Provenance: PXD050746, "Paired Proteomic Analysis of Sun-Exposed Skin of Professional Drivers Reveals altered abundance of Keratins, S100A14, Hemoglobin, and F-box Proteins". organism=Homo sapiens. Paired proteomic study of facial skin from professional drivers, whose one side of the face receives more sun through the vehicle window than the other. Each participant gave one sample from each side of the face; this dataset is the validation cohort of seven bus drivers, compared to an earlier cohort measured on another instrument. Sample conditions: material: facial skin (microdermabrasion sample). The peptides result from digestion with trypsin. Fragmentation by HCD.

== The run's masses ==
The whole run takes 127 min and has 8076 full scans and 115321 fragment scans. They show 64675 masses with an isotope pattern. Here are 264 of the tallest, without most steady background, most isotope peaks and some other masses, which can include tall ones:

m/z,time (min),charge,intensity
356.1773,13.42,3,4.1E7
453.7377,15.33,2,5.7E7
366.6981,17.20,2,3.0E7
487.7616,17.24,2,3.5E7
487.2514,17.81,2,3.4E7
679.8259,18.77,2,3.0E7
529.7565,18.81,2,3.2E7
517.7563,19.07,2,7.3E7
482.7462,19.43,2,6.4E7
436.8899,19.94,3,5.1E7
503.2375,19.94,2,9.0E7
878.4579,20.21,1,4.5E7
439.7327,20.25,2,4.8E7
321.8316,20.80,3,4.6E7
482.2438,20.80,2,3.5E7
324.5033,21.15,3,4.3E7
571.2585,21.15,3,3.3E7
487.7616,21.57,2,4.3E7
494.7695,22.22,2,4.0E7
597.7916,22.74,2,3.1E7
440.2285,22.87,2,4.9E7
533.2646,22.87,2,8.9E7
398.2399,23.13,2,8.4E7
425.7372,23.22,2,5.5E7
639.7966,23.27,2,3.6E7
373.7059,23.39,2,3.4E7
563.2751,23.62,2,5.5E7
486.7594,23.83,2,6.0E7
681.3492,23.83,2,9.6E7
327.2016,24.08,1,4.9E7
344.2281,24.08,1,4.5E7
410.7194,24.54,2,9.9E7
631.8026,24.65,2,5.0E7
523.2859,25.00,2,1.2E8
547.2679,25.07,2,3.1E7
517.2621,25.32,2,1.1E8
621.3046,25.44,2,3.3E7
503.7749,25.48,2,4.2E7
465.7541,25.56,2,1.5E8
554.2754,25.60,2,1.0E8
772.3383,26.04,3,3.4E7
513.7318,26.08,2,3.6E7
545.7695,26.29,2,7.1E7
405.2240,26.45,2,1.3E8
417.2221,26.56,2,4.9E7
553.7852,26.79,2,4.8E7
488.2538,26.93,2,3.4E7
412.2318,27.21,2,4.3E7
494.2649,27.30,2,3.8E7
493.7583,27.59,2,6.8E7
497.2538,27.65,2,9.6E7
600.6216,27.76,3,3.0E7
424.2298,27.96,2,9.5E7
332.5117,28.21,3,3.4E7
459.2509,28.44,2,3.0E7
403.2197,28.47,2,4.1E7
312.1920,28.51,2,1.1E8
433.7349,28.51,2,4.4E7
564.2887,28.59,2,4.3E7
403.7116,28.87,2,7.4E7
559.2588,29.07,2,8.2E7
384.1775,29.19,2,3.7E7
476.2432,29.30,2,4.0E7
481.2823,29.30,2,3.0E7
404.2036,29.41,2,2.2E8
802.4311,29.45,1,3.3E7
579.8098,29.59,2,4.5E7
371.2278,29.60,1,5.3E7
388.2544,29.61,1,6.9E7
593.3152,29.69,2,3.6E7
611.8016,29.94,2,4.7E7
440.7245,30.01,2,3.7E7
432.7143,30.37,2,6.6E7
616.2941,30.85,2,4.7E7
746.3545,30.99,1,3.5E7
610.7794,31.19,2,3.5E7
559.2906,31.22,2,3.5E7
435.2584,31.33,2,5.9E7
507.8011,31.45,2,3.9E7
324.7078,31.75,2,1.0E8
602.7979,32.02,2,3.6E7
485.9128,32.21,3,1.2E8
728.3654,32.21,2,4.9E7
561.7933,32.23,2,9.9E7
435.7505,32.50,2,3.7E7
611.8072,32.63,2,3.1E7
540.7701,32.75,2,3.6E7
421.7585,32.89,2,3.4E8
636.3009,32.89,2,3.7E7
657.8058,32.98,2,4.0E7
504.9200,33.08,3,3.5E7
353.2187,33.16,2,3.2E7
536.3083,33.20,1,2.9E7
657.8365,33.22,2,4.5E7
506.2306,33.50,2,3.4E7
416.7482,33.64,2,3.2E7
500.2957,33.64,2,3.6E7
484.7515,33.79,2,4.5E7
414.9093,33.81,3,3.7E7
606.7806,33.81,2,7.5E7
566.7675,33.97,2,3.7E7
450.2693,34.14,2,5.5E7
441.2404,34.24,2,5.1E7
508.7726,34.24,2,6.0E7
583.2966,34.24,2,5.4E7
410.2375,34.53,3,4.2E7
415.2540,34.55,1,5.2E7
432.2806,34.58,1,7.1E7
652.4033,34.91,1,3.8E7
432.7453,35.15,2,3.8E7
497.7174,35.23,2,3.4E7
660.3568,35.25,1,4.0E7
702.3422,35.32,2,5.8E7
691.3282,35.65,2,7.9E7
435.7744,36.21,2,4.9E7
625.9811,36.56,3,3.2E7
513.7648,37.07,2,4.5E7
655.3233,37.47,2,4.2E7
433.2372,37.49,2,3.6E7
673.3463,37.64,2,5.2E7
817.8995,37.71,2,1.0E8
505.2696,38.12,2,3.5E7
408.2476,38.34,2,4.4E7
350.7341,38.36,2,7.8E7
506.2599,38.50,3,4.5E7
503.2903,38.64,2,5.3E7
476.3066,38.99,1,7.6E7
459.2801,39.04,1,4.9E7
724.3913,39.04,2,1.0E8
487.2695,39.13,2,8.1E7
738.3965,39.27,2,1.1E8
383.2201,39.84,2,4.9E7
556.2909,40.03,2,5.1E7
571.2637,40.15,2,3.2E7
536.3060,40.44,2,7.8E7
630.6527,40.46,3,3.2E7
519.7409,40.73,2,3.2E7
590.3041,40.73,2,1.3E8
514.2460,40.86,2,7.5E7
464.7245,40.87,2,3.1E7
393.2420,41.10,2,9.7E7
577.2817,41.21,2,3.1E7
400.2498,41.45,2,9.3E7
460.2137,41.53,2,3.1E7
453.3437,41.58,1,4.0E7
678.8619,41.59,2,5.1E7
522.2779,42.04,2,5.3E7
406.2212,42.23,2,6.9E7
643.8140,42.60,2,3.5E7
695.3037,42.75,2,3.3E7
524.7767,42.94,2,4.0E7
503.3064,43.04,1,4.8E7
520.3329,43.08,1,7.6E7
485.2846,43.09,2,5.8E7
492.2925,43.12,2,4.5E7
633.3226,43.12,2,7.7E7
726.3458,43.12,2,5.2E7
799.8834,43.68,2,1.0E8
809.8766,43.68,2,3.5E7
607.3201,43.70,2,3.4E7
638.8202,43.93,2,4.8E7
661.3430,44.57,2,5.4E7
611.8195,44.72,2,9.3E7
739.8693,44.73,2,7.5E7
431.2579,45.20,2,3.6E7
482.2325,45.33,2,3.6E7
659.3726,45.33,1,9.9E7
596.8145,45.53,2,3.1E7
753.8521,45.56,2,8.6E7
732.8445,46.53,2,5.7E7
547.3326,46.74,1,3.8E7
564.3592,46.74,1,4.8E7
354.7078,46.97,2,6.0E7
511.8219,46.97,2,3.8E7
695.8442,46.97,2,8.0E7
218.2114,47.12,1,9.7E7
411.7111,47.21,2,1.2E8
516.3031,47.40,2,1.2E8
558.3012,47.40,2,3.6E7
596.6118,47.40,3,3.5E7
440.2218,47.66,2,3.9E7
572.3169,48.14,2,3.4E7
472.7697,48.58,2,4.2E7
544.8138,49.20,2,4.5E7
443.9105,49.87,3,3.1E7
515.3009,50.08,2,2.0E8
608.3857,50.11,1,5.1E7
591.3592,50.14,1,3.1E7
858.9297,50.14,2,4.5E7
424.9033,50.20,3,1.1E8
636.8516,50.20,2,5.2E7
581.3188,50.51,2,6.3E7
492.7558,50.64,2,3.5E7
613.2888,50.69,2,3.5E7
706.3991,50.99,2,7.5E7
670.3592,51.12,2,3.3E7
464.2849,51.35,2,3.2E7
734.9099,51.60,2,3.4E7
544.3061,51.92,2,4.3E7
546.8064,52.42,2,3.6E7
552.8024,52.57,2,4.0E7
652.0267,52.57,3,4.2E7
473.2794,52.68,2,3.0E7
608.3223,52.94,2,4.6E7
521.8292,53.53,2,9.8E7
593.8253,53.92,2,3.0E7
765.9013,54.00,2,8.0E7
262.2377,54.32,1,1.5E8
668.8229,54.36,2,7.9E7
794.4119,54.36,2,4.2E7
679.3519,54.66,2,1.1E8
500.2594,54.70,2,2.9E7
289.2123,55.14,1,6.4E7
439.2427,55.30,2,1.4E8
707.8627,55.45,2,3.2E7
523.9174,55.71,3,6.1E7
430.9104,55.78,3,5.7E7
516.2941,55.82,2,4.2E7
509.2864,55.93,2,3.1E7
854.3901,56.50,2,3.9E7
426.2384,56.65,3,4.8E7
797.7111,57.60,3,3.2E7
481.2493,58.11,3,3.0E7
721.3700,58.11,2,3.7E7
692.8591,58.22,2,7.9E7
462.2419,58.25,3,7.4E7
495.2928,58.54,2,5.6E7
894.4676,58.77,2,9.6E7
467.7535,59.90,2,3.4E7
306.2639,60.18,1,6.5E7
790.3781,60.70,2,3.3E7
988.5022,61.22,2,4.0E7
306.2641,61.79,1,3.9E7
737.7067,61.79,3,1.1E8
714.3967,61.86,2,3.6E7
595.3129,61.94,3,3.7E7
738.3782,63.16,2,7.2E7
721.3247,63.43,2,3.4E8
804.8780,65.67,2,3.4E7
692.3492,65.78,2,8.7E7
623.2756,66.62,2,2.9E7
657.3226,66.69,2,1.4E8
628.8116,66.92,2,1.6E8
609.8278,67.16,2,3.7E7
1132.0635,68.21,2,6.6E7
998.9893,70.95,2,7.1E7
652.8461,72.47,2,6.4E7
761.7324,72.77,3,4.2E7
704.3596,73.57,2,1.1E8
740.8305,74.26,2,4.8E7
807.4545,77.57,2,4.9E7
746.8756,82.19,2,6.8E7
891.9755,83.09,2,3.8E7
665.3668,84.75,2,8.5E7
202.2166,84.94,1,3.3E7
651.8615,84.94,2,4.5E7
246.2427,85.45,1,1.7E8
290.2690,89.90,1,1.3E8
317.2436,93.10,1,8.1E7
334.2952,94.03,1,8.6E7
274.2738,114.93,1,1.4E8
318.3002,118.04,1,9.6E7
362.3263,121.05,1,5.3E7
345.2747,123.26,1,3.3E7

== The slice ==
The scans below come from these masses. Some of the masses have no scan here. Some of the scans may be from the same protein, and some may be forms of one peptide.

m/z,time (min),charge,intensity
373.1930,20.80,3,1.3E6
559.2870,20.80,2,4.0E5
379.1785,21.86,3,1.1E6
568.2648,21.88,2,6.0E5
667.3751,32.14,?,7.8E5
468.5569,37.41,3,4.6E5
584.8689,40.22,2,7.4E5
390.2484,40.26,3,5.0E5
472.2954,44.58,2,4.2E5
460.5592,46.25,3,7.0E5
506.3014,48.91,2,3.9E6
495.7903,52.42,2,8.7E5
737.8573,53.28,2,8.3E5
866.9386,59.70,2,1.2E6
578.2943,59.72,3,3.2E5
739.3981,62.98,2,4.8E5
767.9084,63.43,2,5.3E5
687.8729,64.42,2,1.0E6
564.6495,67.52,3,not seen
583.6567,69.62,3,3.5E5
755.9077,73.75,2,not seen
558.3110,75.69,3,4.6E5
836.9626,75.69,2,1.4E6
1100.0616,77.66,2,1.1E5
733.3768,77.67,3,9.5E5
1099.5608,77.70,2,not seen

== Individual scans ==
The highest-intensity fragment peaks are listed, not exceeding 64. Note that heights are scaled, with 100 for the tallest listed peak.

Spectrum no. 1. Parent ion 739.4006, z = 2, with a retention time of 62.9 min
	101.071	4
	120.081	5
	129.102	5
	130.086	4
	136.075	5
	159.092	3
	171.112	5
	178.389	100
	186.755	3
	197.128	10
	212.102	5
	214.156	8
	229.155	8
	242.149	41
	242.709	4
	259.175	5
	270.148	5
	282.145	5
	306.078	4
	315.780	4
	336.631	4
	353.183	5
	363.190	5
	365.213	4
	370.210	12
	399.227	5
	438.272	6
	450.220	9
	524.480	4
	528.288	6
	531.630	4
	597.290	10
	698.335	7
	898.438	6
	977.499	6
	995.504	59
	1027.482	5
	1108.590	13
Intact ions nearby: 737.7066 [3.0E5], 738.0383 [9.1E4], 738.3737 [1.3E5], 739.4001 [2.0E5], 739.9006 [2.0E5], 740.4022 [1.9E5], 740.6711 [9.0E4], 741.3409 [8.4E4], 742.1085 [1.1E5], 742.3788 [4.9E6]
Peak assignments:
y3	363.19
y4	450.22
y5	597.29
y6	698.34
y9	995.50
y10	1108.59
b3	242.15
b4	370.21
y1-H2O	129.10
y1-NH3	130.09
y9-H2O	977.50
b4-NH3	353.18
a2	101.07
a3	214.16
internal-PTVT	399.23
immonium F	120.08
Candidates:
1. GAIQIPTVTFSSEK, probability 0.99
Source protein: N-fatty-acyl-amino acid synthase/hydrolase PM20D1 (PM20D1, Q6GTS8)

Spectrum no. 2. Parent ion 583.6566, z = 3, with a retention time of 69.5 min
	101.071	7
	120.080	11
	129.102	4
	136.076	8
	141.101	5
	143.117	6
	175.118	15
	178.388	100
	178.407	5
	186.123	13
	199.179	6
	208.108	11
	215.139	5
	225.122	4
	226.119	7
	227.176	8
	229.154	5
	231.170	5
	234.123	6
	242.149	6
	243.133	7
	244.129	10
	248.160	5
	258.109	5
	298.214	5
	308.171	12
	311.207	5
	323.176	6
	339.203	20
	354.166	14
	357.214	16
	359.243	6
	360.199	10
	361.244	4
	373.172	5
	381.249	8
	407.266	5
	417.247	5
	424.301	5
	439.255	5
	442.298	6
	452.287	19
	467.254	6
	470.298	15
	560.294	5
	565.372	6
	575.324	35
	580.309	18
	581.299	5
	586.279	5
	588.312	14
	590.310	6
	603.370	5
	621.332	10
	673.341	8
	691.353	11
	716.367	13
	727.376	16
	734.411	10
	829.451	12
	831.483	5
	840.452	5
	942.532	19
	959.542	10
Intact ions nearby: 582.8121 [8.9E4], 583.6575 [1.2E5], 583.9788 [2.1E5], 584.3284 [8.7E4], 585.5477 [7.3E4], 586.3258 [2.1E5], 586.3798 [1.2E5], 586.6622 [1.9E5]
Peak assignments:
y2	248.16
y3	361.24
y5	603.37
y7	831.48
y8	959.54
b2	308.17
b5	590.31
b6	691.35
y1-H2O	129.10
b6-H2O	673.34
b11-H2O(2+)	621.33
a1	143.12
immonium Q	101.07
Candidates:
1. [+57.0215]-IHPGQTVQEVLELTK, probability 0.45
2. IH[+57.0215]PGQTVQEVLELTK, probability 0.25
Source protein: N-fatty-acyl-amino acid synthase/hydrolase PM20D1 (PM20D1, Q6GTS8), if the peptide is right

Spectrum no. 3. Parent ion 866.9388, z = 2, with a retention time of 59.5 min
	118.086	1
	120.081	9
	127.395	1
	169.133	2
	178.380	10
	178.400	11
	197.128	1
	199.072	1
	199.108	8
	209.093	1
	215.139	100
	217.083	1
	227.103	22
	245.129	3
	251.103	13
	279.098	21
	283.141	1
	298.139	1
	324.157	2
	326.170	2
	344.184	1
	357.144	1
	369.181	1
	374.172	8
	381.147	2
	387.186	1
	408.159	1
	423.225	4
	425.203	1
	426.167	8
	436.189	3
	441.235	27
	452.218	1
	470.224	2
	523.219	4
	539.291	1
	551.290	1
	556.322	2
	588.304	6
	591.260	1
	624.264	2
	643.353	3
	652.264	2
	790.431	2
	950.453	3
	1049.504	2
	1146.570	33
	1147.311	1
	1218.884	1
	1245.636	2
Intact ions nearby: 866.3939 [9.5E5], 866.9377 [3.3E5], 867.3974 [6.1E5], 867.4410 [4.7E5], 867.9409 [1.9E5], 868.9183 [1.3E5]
Peak assignments:
y5	556.32
y6	643.35
y7	790.43
y8	950.45
y9	1049.50
y10	1146.57
y11	1245.64
b4	387.19
y5-NH3	539.29
b4-H2O	369.18
b5-H2O	470.22
immonium F	120.08
Candidates:
1. LGTDTVPVC[+57.0215]FSPANVR, probability 0.98
Source protein: Leucine-rich repeat-containing protein 15 (LRRC15, Q8TF66)

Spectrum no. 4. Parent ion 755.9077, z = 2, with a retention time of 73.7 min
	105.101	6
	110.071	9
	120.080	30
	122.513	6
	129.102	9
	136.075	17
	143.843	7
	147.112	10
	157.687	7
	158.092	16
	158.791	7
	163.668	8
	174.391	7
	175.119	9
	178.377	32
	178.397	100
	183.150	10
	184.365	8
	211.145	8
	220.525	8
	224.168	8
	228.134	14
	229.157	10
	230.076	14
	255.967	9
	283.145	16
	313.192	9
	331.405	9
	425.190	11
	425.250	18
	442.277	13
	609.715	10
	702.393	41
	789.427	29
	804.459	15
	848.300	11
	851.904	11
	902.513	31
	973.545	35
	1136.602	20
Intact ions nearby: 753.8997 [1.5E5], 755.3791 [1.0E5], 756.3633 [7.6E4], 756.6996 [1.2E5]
Peak assignments:
y1	175.12
y4	442.28
y6	702.39
y7	789.43
y8	902.51
y9	973.55
y10	1136.60
b3	228.13
y1-NH3	158.09
y4-NH3	425.25
immonium F	120.08
immonium Y	136.08
Candidates:
1. IGGFYALSPYPGLR, probability 0.99
Source protein: Sphingomyelin phosphodiesterase (SMPD1, P17405)

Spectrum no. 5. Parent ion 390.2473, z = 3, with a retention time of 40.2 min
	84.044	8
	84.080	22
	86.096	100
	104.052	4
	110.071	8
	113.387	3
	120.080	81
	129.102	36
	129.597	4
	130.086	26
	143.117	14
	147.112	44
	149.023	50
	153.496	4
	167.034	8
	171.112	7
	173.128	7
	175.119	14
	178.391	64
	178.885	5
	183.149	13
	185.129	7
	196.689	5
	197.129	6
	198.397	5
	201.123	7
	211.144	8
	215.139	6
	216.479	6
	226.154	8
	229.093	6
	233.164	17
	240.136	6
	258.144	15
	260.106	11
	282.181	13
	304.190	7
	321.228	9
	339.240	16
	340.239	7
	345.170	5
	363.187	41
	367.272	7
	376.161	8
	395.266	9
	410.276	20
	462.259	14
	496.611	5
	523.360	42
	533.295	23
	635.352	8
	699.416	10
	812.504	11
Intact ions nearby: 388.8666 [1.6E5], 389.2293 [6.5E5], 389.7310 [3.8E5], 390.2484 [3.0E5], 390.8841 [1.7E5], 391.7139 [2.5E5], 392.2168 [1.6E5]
Peak assignments:
y1	147.11
y3	363.19
y4	462.26
y5	533.30
b2	226.15
b3	339.24
b4	410.28
b5	523.36
y1-H2O	129.10
y1-NH3	130.09
y2-H2O	258.14
y3-H2O	345.17
b3-H2O	321.23
b4-NH3(2+)	197.13
b8-NH3(2+)	395.27
internal-AV-CO	143.12
internal-AV	171.11
internal-PI-CO	183.15
internal-IA	185.13
internal-PI	211.14
internal-PIA	282.18
immonium E-H2O	84.04
immonium K-NH3	84.08
immonium L/I	86.10
Candidates:
1. KPIALIAVSEK, probability 0.99
Source protein: N-fatty-acyl-amino acid synthase/hydrolase PM20D1 (PM20D1, Q6GTS8)

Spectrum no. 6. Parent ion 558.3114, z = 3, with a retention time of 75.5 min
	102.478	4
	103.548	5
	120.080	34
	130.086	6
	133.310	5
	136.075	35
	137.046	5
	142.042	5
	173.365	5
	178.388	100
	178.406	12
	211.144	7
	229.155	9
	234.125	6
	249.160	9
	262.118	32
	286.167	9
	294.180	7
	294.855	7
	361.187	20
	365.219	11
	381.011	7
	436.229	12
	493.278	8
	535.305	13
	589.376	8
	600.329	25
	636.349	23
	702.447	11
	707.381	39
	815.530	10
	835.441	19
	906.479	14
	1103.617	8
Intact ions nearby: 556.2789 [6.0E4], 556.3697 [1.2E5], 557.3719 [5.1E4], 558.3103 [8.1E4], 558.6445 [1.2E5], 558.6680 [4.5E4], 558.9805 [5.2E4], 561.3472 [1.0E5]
Peak assignments:
y3	436.23
y5	636.35
y6	707.38
y7	835.44
y8	906.48
y11(2+)	600.33
b2	262.12
b3	361.19
a2	234.13
internal-IP	211.14
internal-PPV	294.18
internal-PPVA	365.22
internal-PPVAQ	493.28
immonium F	120.08
Candidates:
1. FNVIPPVAQATVNFR, probability 0.99
Source protein: N-fatty-acyl-amino acid synthase/hydrolase PM20D1 (PM20D1, Q6GTS8)

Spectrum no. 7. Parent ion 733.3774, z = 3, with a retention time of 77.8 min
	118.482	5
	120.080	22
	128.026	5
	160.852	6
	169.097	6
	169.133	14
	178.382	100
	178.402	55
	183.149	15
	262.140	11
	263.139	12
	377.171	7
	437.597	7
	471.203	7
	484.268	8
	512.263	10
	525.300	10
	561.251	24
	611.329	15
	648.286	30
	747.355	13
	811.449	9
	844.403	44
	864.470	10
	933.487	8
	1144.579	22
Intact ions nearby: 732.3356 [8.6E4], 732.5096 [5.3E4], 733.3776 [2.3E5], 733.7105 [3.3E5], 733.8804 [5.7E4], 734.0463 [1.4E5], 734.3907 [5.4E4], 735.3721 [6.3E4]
Peak assignments:
y2	262.14
y3	377.17
y5	561.25
y6	648.29
y7	747.36
y8	844.40
b4	512.26
b5	611.33
b7	811.45
b10	1144.58
b8-H2O	864.47
a4	484.27
immonium F	120.08
Candidates:
1. VQFHVLSAFDPLPVSPSDDK, probability 0.99
Source protein: N-fatty-acyl-amino acid synthase/hydrolase PM20D1 (PM20D1, Q6GTS8)

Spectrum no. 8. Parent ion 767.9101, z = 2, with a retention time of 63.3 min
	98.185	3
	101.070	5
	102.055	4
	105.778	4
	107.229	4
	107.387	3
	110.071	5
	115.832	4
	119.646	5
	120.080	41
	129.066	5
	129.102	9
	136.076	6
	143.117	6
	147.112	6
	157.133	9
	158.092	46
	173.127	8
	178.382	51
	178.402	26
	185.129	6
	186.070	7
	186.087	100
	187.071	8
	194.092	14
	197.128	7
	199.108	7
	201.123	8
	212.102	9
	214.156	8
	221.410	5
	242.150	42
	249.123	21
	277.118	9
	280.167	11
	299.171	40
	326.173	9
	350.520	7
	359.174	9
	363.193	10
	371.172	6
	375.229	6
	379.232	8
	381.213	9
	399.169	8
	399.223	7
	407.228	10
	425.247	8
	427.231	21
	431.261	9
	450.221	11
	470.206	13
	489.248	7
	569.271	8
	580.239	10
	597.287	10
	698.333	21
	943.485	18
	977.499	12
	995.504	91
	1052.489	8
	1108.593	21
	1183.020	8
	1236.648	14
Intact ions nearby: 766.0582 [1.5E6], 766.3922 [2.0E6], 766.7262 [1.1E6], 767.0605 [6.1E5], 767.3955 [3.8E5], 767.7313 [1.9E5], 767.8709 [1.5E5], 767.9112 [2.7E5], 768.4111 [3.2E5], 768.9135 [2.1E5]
Relative to scan 1, the neutral mass is about 57.02 Da heavier. The peaks in common include that scan's y3, y4, y5, y6, y9 and y10. Moved by the same mass: scan 1's b3 to 299.17, b4 to 427.23.
Peak assignments:
y1	147.11
y3	363.19
y4	450.22
y5	597.29
y6	698.33
y9	995.50
y10	1108.59
y11	1236.65
b2	186.09
b3	299.17
b4	427.23
y1-H2O	129.10
y9-H2O	977.50
y9-H2O(2+)	489.25
a2	158.09
internal-AI-CO	157.13
internal-TV-CO	173.13
internal-AI	185.13
internal-PT	199.11
internal-TV	201.12
internal-IQ-CO	214.16
internal-IQ	242.15
internal-TF	249.12
internal-PTVT	399.22
immonium Q	101.07
immonium E	102.06
immonium F	120.08
Candidates:
1. [+57.0215]-GAIQIPTVTFSSEK, probability 0.75
Source protein: N-fatty-acyl-amino acid synthase/hydrolase PM20D1 (PM20D1, Q6GTS8), if the peptide is right

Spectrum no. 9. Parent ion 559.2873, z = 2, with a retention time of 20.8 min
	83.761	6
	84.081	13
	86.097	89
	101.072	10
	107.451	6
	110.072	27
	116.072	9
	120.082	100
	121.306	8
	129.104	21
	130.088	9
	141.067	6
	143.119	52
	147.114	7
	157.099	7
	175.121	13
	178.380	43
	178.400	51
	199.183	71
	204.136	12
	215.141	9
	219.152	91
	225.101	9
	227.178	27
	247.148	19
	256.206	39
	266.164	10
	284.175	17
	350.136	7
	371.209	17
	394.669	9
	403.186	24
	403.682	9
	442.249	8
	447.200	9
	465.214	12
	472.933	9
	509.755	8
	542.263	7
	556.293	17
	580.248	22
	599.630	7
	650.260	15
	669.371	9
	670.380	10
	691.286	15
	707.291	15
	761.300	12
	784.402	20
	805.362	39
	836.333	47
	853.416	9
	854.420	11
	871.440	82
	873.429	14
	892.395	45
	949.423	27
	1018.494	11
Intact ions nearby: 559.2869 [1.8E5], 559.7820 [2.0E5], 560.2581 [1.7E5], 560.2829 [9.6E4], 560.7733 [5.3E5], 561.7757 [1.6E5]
Peak assignments:
y1	147.11
y2	284.18
y3	371.21
y4	442.25
y5	556.29
y6	669.37
y7	784.40
y8	871.44
y9	1018.49
y9(2+)	509.76
b2	247.15
y1-H2O	129.10
y1-NH3	130.09
y2-H2O	266.16
y8-H2O	853.42
y8-NH3	854.42
a2	219.15
internal-SH	225.10
immonium K-NH3	84.08
immonium L/I	86.10
immonium H	110.07
immonium F	120.08
Candidates:
1. VFSDINASHK, probability 0.99
Source protein: Serpin B7 (SERPINB7, O75635)

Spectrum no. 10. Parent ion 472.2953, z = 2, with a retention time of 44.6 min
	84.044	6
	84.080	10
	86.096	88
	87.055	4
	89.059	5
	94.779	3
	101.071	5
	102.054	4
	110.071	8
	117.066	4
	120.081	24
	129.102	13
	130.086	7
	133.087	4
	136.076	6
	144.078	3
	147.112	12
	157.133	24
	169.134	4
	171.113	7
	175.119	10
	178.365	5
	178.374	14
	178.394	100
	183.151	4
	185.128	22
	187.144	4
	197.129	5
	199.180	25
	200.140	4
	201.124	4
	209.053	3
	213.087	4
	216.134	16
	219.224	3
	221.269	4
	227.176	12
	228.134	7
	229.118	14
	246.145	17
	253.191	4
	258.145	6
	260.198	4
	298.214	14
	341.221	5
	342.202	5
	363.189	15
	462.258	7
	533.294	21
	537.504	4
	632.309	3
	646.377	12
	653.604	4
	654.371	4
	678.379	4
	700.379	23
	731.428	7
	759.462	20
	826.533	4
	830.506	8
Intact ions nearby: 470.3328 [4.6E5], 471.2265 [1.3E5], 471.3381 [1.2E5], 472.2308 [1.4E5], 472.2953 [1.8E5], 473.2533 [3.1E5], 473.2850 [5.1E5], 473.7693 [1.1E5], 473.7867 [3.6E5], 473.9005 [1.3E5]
Compared with scan 5, the neutral mass is about 225.14 Da lighter. Shared peaks include that scan's y1, y3, y4 and y5. Shifted by that mass: scan 5's b4 to 185.13 (b2 here), b5 to 298.21 (b3 here).
Peak assignments:
y1	147.11
y3	363.19
y4	462.26
y5	533.29
y6	646.38
y7	759.46
y8	830.51
b2	185.13
b3	298.21
y1-H2O	129.10
y1-NH3	130.09
y2-H2O	258.15
a2	157.13
immonium E-H2O	84.04
immonium K-NH3	84.08
immonium L/I	86.10
immonium E	102.05
Candidates:
1. IALIAVSEK, probability 0.99
Source protein: N-fatty-acyl-amino acid synthase/hydrolase PM20D1 (PM20D1, Q6GTS8)

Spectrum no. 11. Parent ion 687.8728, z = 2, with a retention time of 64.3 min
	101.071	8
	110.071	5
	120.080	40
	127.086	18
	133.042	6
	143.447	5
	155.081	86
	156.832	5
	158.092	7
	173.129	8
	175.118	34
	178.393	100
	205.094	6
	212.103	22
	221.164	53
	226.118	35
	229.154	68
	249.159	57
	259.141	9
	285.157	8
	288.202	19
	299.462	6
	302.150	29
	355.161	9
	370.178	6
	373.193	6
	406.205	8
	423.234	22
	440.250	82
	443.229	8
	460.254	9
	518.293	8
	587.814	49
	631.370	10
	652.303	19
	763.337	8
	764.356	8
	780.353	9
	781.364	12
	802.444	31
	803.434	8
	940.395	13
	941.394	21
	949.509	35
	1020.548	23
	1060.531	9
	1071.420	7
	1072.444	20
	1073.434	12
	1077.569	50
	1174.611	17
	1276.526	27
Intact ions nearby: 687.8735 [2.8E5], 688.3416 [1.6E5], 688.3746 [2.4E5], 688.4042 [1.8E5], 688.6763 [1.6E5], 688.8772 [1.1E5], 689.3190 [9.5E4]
Peak assignments:
y1	175.12
y2	288.20
y4	518.29
y5	631.37
y7	802.44
y8	949.51
y9	1020.55
y10	1077.57
y11	1174.61
y11(2+)	587.81
y1-NH3	158.09
y10-NH3	1060.53
a2	173.13
internal-PGA	226.12
internal-NGL	285.16
immonium F	120.08
Candidates:
1. ISPGAFNGLTELR, probability 0.99
Source protein: Leucine-rich repeat-containing protein 15 (LRRC15, Q8TF66)

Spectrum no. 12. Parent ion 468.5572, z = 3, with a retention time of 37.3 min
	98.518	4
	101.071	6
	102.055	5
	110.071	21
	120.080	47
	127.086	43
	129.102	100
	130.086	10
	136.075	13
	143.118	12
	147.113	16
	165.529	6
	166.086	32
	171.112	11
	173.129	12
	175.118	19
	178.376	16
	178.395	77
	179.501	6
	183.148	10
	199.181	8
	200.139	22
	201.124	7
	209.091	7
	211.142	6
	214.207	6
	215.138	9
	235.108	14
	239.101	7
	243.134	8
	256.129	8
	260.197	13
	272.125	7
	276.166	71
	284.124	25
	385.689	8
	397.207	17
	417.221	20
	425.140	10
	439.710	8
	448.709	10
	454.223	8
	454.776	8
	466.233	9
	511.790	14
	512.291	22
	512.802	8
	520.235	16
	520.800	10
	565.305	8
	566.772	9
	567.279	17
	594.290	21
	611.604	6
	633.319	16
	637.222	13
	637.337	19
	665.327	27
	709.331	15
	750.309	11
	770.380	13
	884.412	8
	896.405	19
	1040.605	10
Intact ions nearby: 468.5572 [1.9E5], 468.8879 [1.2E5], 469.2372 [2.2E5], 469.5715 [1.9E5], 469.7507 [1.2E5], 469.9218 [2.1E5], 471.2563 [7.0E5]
Peak assignments:
y1	175.12
y2	276.17
y5	633.32
y6	770.38
y6(2+)	385.69
y9(2+)	566.77
b2	272.13
b4	520.24
b7	884.41
a1	129.10
immonium E	102.06
immonium H	110.07
immonium F	120.08
Candidates:
1. [+57.0215]-VDFTNHLEDTR, probability 0.60
2. VD[+57.0215]FTNHLEDTR, probability 0.10
Source protein: Serpin B7 (SERPINB7, O75635), if the peptide is right

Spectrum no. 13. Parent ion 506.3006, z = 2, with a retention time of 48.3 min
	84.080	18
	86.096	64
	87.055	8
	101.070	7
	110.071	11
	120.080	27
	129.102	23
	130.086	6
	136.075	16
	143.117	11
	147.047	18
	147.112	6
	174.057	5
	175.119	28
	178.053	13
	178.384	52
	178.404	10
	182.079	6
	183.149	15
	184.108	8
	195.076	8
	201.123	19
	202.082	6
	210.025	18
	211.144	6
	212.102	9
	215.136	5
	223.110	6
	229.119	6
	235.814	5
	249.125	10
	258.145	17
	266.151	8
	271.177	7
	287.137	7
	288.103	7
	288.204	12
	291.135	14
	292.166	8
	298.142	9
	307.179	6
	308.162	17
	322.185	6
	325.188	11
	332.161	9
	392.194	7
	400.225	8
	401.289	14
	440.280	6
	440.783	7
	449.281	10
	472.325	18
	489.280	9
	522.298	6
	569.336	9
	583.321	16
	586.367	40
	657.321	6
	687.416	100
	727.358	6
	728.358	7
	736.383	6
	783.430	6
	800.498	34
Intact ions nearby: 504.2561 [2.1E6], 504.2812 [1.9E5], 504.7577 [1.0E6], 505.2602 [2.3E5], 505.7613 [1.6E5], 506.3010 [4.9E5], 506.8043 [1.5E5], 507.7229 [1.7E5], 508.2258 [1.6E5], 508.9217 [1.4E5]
Peak assignments:
y1	175.12
y2	288.20
y3	401.29
y4	472.33
y5	586.37
y6	687.42
y7	800.50
y8(2+)	449.28
b2	212.10
b3	325.19
y2-NH3	271.18
y5-NH3	569.34
y8-H2O(2+)	440.28
b2-NH3	195.08
b3-H2O	307.18
b3-NH3	308.16
a1	87.06
a2	184.11
internal-PL-CO	183.15
internal-PL	211.14
internal-TNA	287.14
immonium L/I	86.10
y8-H2O(2+) iso1	440.78
Candidates:
1. NPLTNAIIR, probability 0.99
Source protein: N-fatty-acyl-amino acid synthase/hydrolase PM20D1 (PM20D1, Q6GTS8)

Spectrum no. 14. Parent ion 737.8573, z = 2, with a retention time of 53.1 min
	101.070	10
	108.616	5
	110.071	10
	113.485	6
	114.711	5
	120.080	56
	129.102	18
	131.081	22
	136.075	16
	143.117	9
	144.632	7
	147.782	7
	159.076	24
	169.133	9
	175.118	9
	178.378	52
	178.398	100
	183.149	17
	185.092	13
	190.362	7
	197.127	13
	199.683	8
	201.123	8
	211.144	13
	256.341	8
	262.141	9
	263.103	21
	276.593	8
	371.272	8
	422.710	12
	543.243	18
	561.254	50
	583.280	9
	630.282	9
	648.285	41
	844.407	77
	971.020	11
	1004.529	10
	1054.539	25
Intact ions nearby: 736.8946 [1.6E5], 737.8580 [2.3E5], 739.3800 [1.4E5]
Against scan 7, the neutral mass is about 723.41 Da lighter. Recurring here: scan 7's y2, y5, y6 and y8.
Peak assignments:
y2	262.14
y5	561.25
y6	648.29
y8	844.41
y8(2+)	422.71
y10	1054.54
b2	159.08
y1-H2O	129.10
y5-H2O	543.24
y6-H2O	630.28
a2	131.08
internal-PV-CO	169.13
internal-PL-CO	183.15
internal-SP	185.09
internal-PV	197.13
internal-PL	211.14
internal-FD	263.10
immonium F	120.08
Candidates:
1. SAFDPLPVSPSDDK, probability 0.90
Source protein: N-fatty-acyl-amino acid synthase/hydrolase PM20D1 (PM20D1, Q6GTS8)

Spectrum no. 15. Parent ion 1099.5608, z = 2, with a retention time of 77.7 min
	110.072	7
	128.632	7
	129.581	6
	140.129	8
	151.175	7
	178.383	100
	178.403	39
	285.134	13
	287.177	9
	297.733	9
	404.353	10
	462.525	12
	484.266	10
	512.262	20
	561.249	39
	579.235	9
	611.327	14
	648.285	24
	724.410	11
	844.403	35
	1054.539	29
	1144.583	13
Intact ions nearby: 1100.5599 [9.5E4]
The same neutral mass as scan 7, in a different charge state and at about the same time. Shared peaks include that scan's b4, b5, b10, y5, y6 and y8.
Peak assignments:
y5	561.25
y6	648.29
y8	844.40
y10	1054.54
b4	512.26
b5	611.33
b6	724.41
b10	1144.58
a4	484.27
internal-FH	285.13
immonium H	110.07
Candidates:
1. VQFHVLSAFDPLPVSPSDDK, probability 0.90
Source protein: N-fatty-acyl-amino acid synthase/hydrolase PM20D1 (PM20D1, Q6GTS8)

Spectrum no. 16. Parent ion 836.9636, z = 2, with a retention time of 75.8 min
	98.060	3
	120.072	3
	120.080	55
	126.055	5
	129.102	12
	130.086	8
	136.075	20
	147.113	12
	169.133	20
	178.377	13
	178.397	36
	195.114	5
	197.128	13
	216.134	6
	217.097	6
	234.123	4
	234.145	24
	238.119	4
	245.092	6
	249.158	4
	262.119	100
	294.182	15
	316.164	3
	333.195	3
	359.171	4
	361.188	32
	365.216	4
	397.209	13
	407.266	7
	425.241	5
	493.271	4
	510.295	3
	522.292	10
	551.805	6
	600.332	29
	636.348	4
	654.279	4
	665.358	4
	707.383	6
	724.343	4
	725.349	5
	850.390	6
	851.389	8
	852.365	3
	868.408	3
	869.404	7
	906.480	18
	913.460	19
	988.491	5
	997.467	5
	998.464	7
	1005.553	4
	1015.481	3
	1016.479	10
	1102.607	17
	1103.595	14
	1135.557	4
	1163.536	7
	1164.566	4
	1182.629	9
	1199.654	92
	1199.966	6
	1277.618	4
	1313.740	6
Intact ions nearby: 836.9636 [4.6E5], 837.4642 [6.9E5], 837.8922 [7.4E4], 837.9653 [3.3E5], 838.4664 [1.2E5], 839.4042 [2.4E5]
Same neutral mass as scan 6, in a different charge state and at about the same time. The peaks in common include that scan's b2, b3, y5, y6, y8 and y11(2+).
Peak assignments:
y5	636.35
y6	707.38
y8	906.48
y9	1005.55
y10	1102.61
y10(2+)	551.81
y11	1199.65
y11(2+)	600.33
b2	262.12
b3	361.19
y11-NH3	1182.63
b2-NH3	245.09
a2	234.12
a3	333.20
internal-PV-CO	169.13
internal-PP	195.11
internal-PV	197.13
internal-PPV	294.18
internal-VIPP	407.27
immonium F	120.08
Candidates:
1. FNVIPPVAQATVNFR, probability 0.99
Source protein: N-fatty-acyl-amino acid synthase/hydrolase PM20D1 (PM20D1, Q6GTS8)

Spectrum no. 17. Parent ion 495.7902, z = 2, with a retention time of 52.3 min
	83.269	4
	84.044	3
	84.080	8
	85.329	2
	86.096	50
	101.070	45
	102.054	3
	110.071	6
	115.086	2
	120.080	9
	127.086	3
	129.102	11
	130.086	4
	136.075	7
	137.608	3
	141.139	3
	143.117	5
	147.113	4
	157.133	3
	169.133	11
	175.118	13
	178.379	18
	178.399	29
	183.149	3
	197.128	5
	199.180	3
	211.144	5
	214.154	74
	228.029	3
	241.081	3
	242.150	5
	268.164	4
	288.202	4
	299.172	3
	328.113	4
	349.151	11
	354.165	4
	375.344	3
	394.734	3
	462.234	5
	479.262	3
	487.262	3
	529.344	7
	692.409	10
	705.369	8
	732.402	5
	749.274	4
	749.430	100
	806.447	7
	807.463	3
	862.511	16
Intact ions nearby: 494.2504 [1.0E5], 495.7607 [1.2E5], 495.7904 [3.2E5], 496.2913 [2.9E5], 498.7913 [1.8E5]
Peak assignments:
y1	175.12
y2	288.20
y4	529.34
y5	692.41
y6	749.43
y7	862.51
b2	242.15
b3	299.17
b4	462.23
y6-NH3	732.40
a1	101.07
a2	214.15
internal-GYQ	349.15
immonium Q-NH3	84.04
immonium L/I	86.10
immonium Y	136.08
Candidates:
1. [+57.0215]-ALGYQLLR, probability 0.85
Source protein: N-fatty-acyl-amino acid synthase/hydrolase PM20D1 (PM20D1, Q6GTS8)

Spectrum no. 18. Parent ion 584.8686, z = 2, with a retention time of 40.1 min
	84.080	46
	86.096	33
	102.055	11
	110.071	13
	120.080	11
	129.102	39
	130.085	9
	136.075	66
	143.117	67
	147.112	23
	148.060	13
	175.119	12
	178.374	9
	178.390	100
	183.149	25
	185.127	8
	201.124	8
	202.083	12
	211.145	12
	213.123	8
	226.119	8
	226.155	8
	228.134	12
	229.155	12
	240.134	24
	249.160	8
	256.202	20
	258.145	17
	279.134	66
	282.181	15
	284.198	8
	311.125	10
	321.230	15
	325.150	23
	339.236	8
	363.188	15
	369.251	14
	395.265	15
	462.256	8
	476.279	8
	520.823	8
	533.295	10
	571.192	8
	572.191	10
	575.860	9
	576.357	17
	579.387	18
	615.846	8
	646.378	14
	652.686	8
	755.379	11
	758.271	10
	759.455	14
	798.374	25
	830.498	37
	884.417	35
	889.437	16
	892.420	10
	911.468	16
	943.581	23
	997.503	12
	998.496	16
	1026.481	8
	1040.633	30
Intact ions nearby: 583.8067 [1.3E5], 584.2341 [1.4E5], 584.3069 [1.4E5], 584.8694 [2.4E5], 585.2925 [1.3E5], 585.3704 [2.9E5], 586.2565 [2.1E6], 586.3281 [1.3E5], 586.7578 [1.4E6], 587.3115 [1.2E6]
Same neutral mass as scan 5, in a different charge state and at about the same time. The peaks in common include scan 5's b2, b3, y1, y3, y4 and y5.
Peak assignments:
y1	147.11
y3	363.19
y4	462.26
y5	533.30
y6	646.38
y7	759.46
y8	830.50
y9	943.58
y10	1040.63
y10(2+)	520.82
b2	226.16
b3	339.24
y1-H2O	129.10
y1-NH3	130.09
y2-H2O	258.15
b3-H2O	321.23
b8-NH3(2+)	395.27
parent-H2O(2+)	575.86
parent-NH3(2+)	576.36
internal-PIA	282.18
internal-IAV	284.20
internal-ALIA	369.25
internal-PIALIA	579.39
immonium K-NH3	84.08
immonium L/I	86.10
immonium E	102.06
Candidates:
1. KPIALIAVSEK, probability 0.99
Source protein: N-fatty-acyl-amino acid synthase/hydrolase PM20D1 (PM20D1, Q6GTS8)

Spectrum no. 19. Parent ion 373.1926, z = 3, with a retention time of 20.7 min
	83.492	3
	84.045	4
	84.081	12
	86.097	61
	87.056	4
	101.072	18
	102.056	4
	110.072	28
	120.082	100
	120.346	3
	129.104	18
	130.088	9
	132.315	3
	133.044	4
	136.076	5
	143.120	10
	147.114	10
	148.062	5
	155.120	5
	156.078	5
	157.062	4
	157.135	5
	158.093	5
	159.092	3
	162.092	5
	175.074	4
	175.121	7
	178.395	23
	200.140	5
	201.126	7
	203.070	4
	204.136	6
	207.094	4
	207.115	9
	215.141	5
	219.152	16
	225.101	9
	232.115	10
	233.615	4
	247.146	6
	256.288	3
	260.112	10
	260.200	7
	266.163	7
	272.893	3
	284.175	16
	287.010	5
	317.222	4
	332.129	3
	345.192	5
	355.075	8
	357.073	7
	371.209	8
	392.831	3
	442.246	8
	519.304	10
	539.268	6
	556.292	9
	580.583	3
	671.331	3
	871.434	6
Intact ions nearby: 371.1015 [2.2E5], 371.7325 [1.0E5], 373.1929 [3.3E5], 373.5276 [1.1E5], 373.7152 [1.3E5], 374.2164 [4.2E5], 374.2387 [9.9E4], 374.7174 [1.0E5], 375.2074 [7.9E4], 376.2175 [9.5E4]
Same neutral mass as scan 9, in a different charge state and at about the same time. Shared peaks include that scan's b2, y1, y2, y3, y4, y5 and y8.
Peak assignments:
y1	147.11
y2	284.18
y3	371.21
y4	442.25
y5	556.29
y8	871.43
b2	247.15
y1-H2O	129.10
y1-NH3	130.09
y2-H2O	266.16
y5-NH3	539.27
a2	219.15
internal-SD-CO	175.07
internal-SD	203.07
internal-SH	225.10
immonium K-NH3	84.08
immonium L/I	86.10
immonium N	87.06
immonium H	110.07
immonium F	120.08
Candidates:
1. VFSDINASHK, probability 0.99
Source protein: Serpin B7 (SERPINB7, O75635)

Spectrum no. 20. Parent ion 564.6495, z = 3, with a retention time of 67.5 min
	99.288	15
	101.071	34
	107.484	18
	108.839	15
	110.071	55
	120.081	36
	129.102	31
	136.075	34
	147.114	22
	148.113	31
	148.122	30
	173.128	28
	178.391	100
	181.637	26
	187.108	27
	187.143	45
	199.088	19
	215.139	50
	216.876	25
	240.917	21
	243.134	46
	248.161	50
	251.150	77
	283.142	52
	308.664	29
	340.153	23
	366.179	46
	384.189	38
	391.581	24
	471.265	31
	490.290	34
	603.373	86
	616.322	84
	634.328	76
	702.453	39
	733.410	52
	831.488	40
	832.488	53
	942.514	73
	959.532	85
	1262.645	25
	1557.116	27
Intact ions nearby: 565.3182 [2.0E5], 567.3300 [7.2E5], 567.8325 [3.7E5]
Peak assignments:
y1	147.11
y2	248.16
y4	490.29
y5	603.37
y6	702.45
y7	831.49
y8	959.53
b2	251.15
b6	634.33
b7	733.41
y1-H2O	129.10
y8-NH3	942.51
y8-H2O(2+)	471.27
b6-H2O	616.32
b6-H2O(2+)	308.66
internal-LT-CO	187.14
internal-LT	215.14
internal-LE	243.13
internal-PGQ	283.14
internal-PGQT	384.19
immonium Q	101.07
immonium H	110.07
Candidates:
1. IHPGQTVQEVLELTK, probability 0.99
Source protein: N-fatty-acyl-amino acid synthase/hydrolase PM20D1 (PM20D1, Q6GTS8)

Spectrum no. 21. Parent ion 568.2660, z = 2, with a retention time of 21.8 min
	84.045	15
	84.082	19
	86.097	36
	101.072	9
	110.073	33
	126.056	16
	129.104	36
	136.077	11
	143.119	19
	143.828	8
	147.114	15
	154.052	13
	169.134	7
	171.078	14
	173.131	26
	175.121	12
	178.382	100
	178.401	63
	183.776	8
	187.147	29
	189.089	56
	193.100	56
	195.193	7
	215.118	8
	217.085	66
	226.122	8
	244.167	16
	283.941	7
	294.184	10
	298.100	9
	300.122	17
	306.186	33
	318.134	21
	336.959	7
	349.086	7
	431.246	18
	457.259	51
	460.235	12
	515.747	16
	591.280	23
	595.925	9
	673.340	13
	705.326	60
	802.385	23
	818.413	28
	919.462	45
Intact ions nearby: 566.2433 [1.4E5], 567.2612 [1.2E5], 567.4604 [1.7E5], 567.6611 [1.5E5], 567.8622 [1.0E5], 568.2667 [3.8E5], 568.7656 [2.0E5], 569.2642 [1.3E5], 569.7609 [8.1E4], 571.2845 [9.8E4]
Peak assignments:
y1	147.11
y2	294.18
y3	431.25
y4	591.28
y5	705.33
y6	818.41
y7	919.46
y7(2+)	460.24
b2	217.09
b3	318.13
y1-H2O	129.10
y8-H2O(2+)	515.75
b3-H2O	300.12
a2	189.09
internal-C[+57.0215]H	298.10
immonium E-H2O	84.05
immonium K-NH3	84.08
immonium L/I	86.10
immonium H	110.07
Candidates:
1. SETINC[+57.0215]HFK, probability 0.99
Source protein: Serpin B7 (SERPINB7, O75635)

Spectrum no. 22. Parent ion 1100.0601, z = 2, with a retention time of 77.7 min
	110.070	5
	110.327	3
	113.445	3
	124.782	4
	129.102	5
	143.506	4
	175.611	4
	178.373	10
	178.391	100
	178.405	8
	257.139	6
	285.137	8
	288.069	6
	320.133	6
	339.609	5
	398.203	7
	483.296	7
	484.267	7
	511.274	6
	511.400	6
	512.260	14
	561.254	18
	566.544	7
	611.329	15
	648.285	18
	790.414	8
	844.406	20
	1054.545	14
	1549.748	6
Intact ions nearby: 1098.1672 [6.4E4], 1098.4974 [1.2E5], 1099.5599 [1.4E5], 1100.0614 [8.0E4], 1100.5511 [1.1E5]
Peak assignments:
y5	561.25
y6	648.29
y8	844.41
y10	1054.55
b4	512.26
b5	611.33
y1-H2O	129.10
a4	484.27
immonium H	110.07
Candidates:
1. VQFHVLSAFDPLPVSPSDDK isolated at M+1, probability 0.90
Source protein: N-fatty-acyl-amino acid synthase/hydrolase PM20D1 (PM20D1, Q6GTS8)

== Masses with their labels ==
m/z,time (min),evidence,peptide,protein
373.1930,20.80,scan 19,VFSDINASHK,SERPINB7
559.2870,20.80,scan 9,VFSDINASHK,SERPINB7
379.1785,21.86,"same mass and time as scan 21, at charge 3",SETINC[+57.0215]HFK,SERPINB7
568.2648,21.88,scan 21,SETINC[+57.0215]HFK,SERPINB7
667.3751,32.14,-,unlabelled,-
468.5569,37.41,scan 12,[+57.0215]-VDFTNHLEDTR (uncertain),"SERPINB7, if the peptide is right"
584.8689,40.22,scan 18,KPIALIAVSEK,PM20D1
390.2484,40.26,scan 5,KPIALIAVSEK,PM20D1
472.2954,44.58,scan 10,IALIAVSEK,PM20D1
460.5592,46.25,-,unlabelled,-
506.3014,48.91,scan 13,NPLTNAIIR,PM20D1
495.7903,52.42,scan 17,[+57.0215]-ALGYQLLR,PM20D1
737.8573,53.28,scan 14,SAFDPLPVSPSDDK,PM20D1
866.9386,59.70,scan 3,LGTDTVPVC[+57.0215]FSPANVR,LRRC15
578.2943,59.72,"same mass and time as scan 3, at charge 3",LGTDTVPVC[+57.0215]FSPANVR,LRRC15
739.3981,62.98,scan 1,GAIQIPTVTFSSEK,PM20D1
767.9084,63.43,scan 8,[+57.0215]-GAIQIPTVTFSSEK (uncertain),"PM20D1, if the peptide is right"
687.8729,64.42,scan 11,ISPGAFNGLTELR,LRRC15
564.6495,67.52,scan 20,IHPGQTVQEVLELTK,PM20D1
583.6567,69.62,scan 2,[+57.0215]-IHPGQTVQEVLELTK (only a guess),"PM20D1, if the peptide is right"
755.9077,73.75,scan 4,IGGFYALSPYPGLR,SMPD1
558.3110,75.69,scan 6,FNVIPPVAQATVNFR,PM20D1
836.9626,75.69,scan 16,FNVIPPVAQATVNFR,PM20D1
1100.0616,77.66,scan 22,VQFHVLSAFDPLPVSPSDDK isolated at M+1,PM20D1
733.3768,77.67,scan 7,VQFHVLSAFDPLPVSPSDDK,PM20D1
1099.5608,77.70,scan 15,VQFHVLSAFDPLPVSPSDDK,PM20D1

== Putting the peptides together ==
- Scans 1, 5, 6, 7, 10, 13, 14, 15, 16, 17, 18, 20 and 22: 9 peptides of N-fatty-acyl-amino acid synthase/hydrolase PM20D1 (PM20D1, Q6GTS8). These scans cover residues 57-70, 232-242, 327-335, 349-378 and 386-413 of its 502 residues. Scans 2 and 8 may belong here too.
- Scans 3 and 11: 2 peptides of Leucine-rich repeat-containing protein 15 (LRRC15, Q8TF66). These scans cover residues 332-344 and 445-460 of its 581 residues.
- Scans 9, 19 and 21: 2 peptides of Serpin B7 (SERPINB7, O75635). These scans cover residues 83-92 and 188-196 of its 380 residues. Scan 12 may belong here too.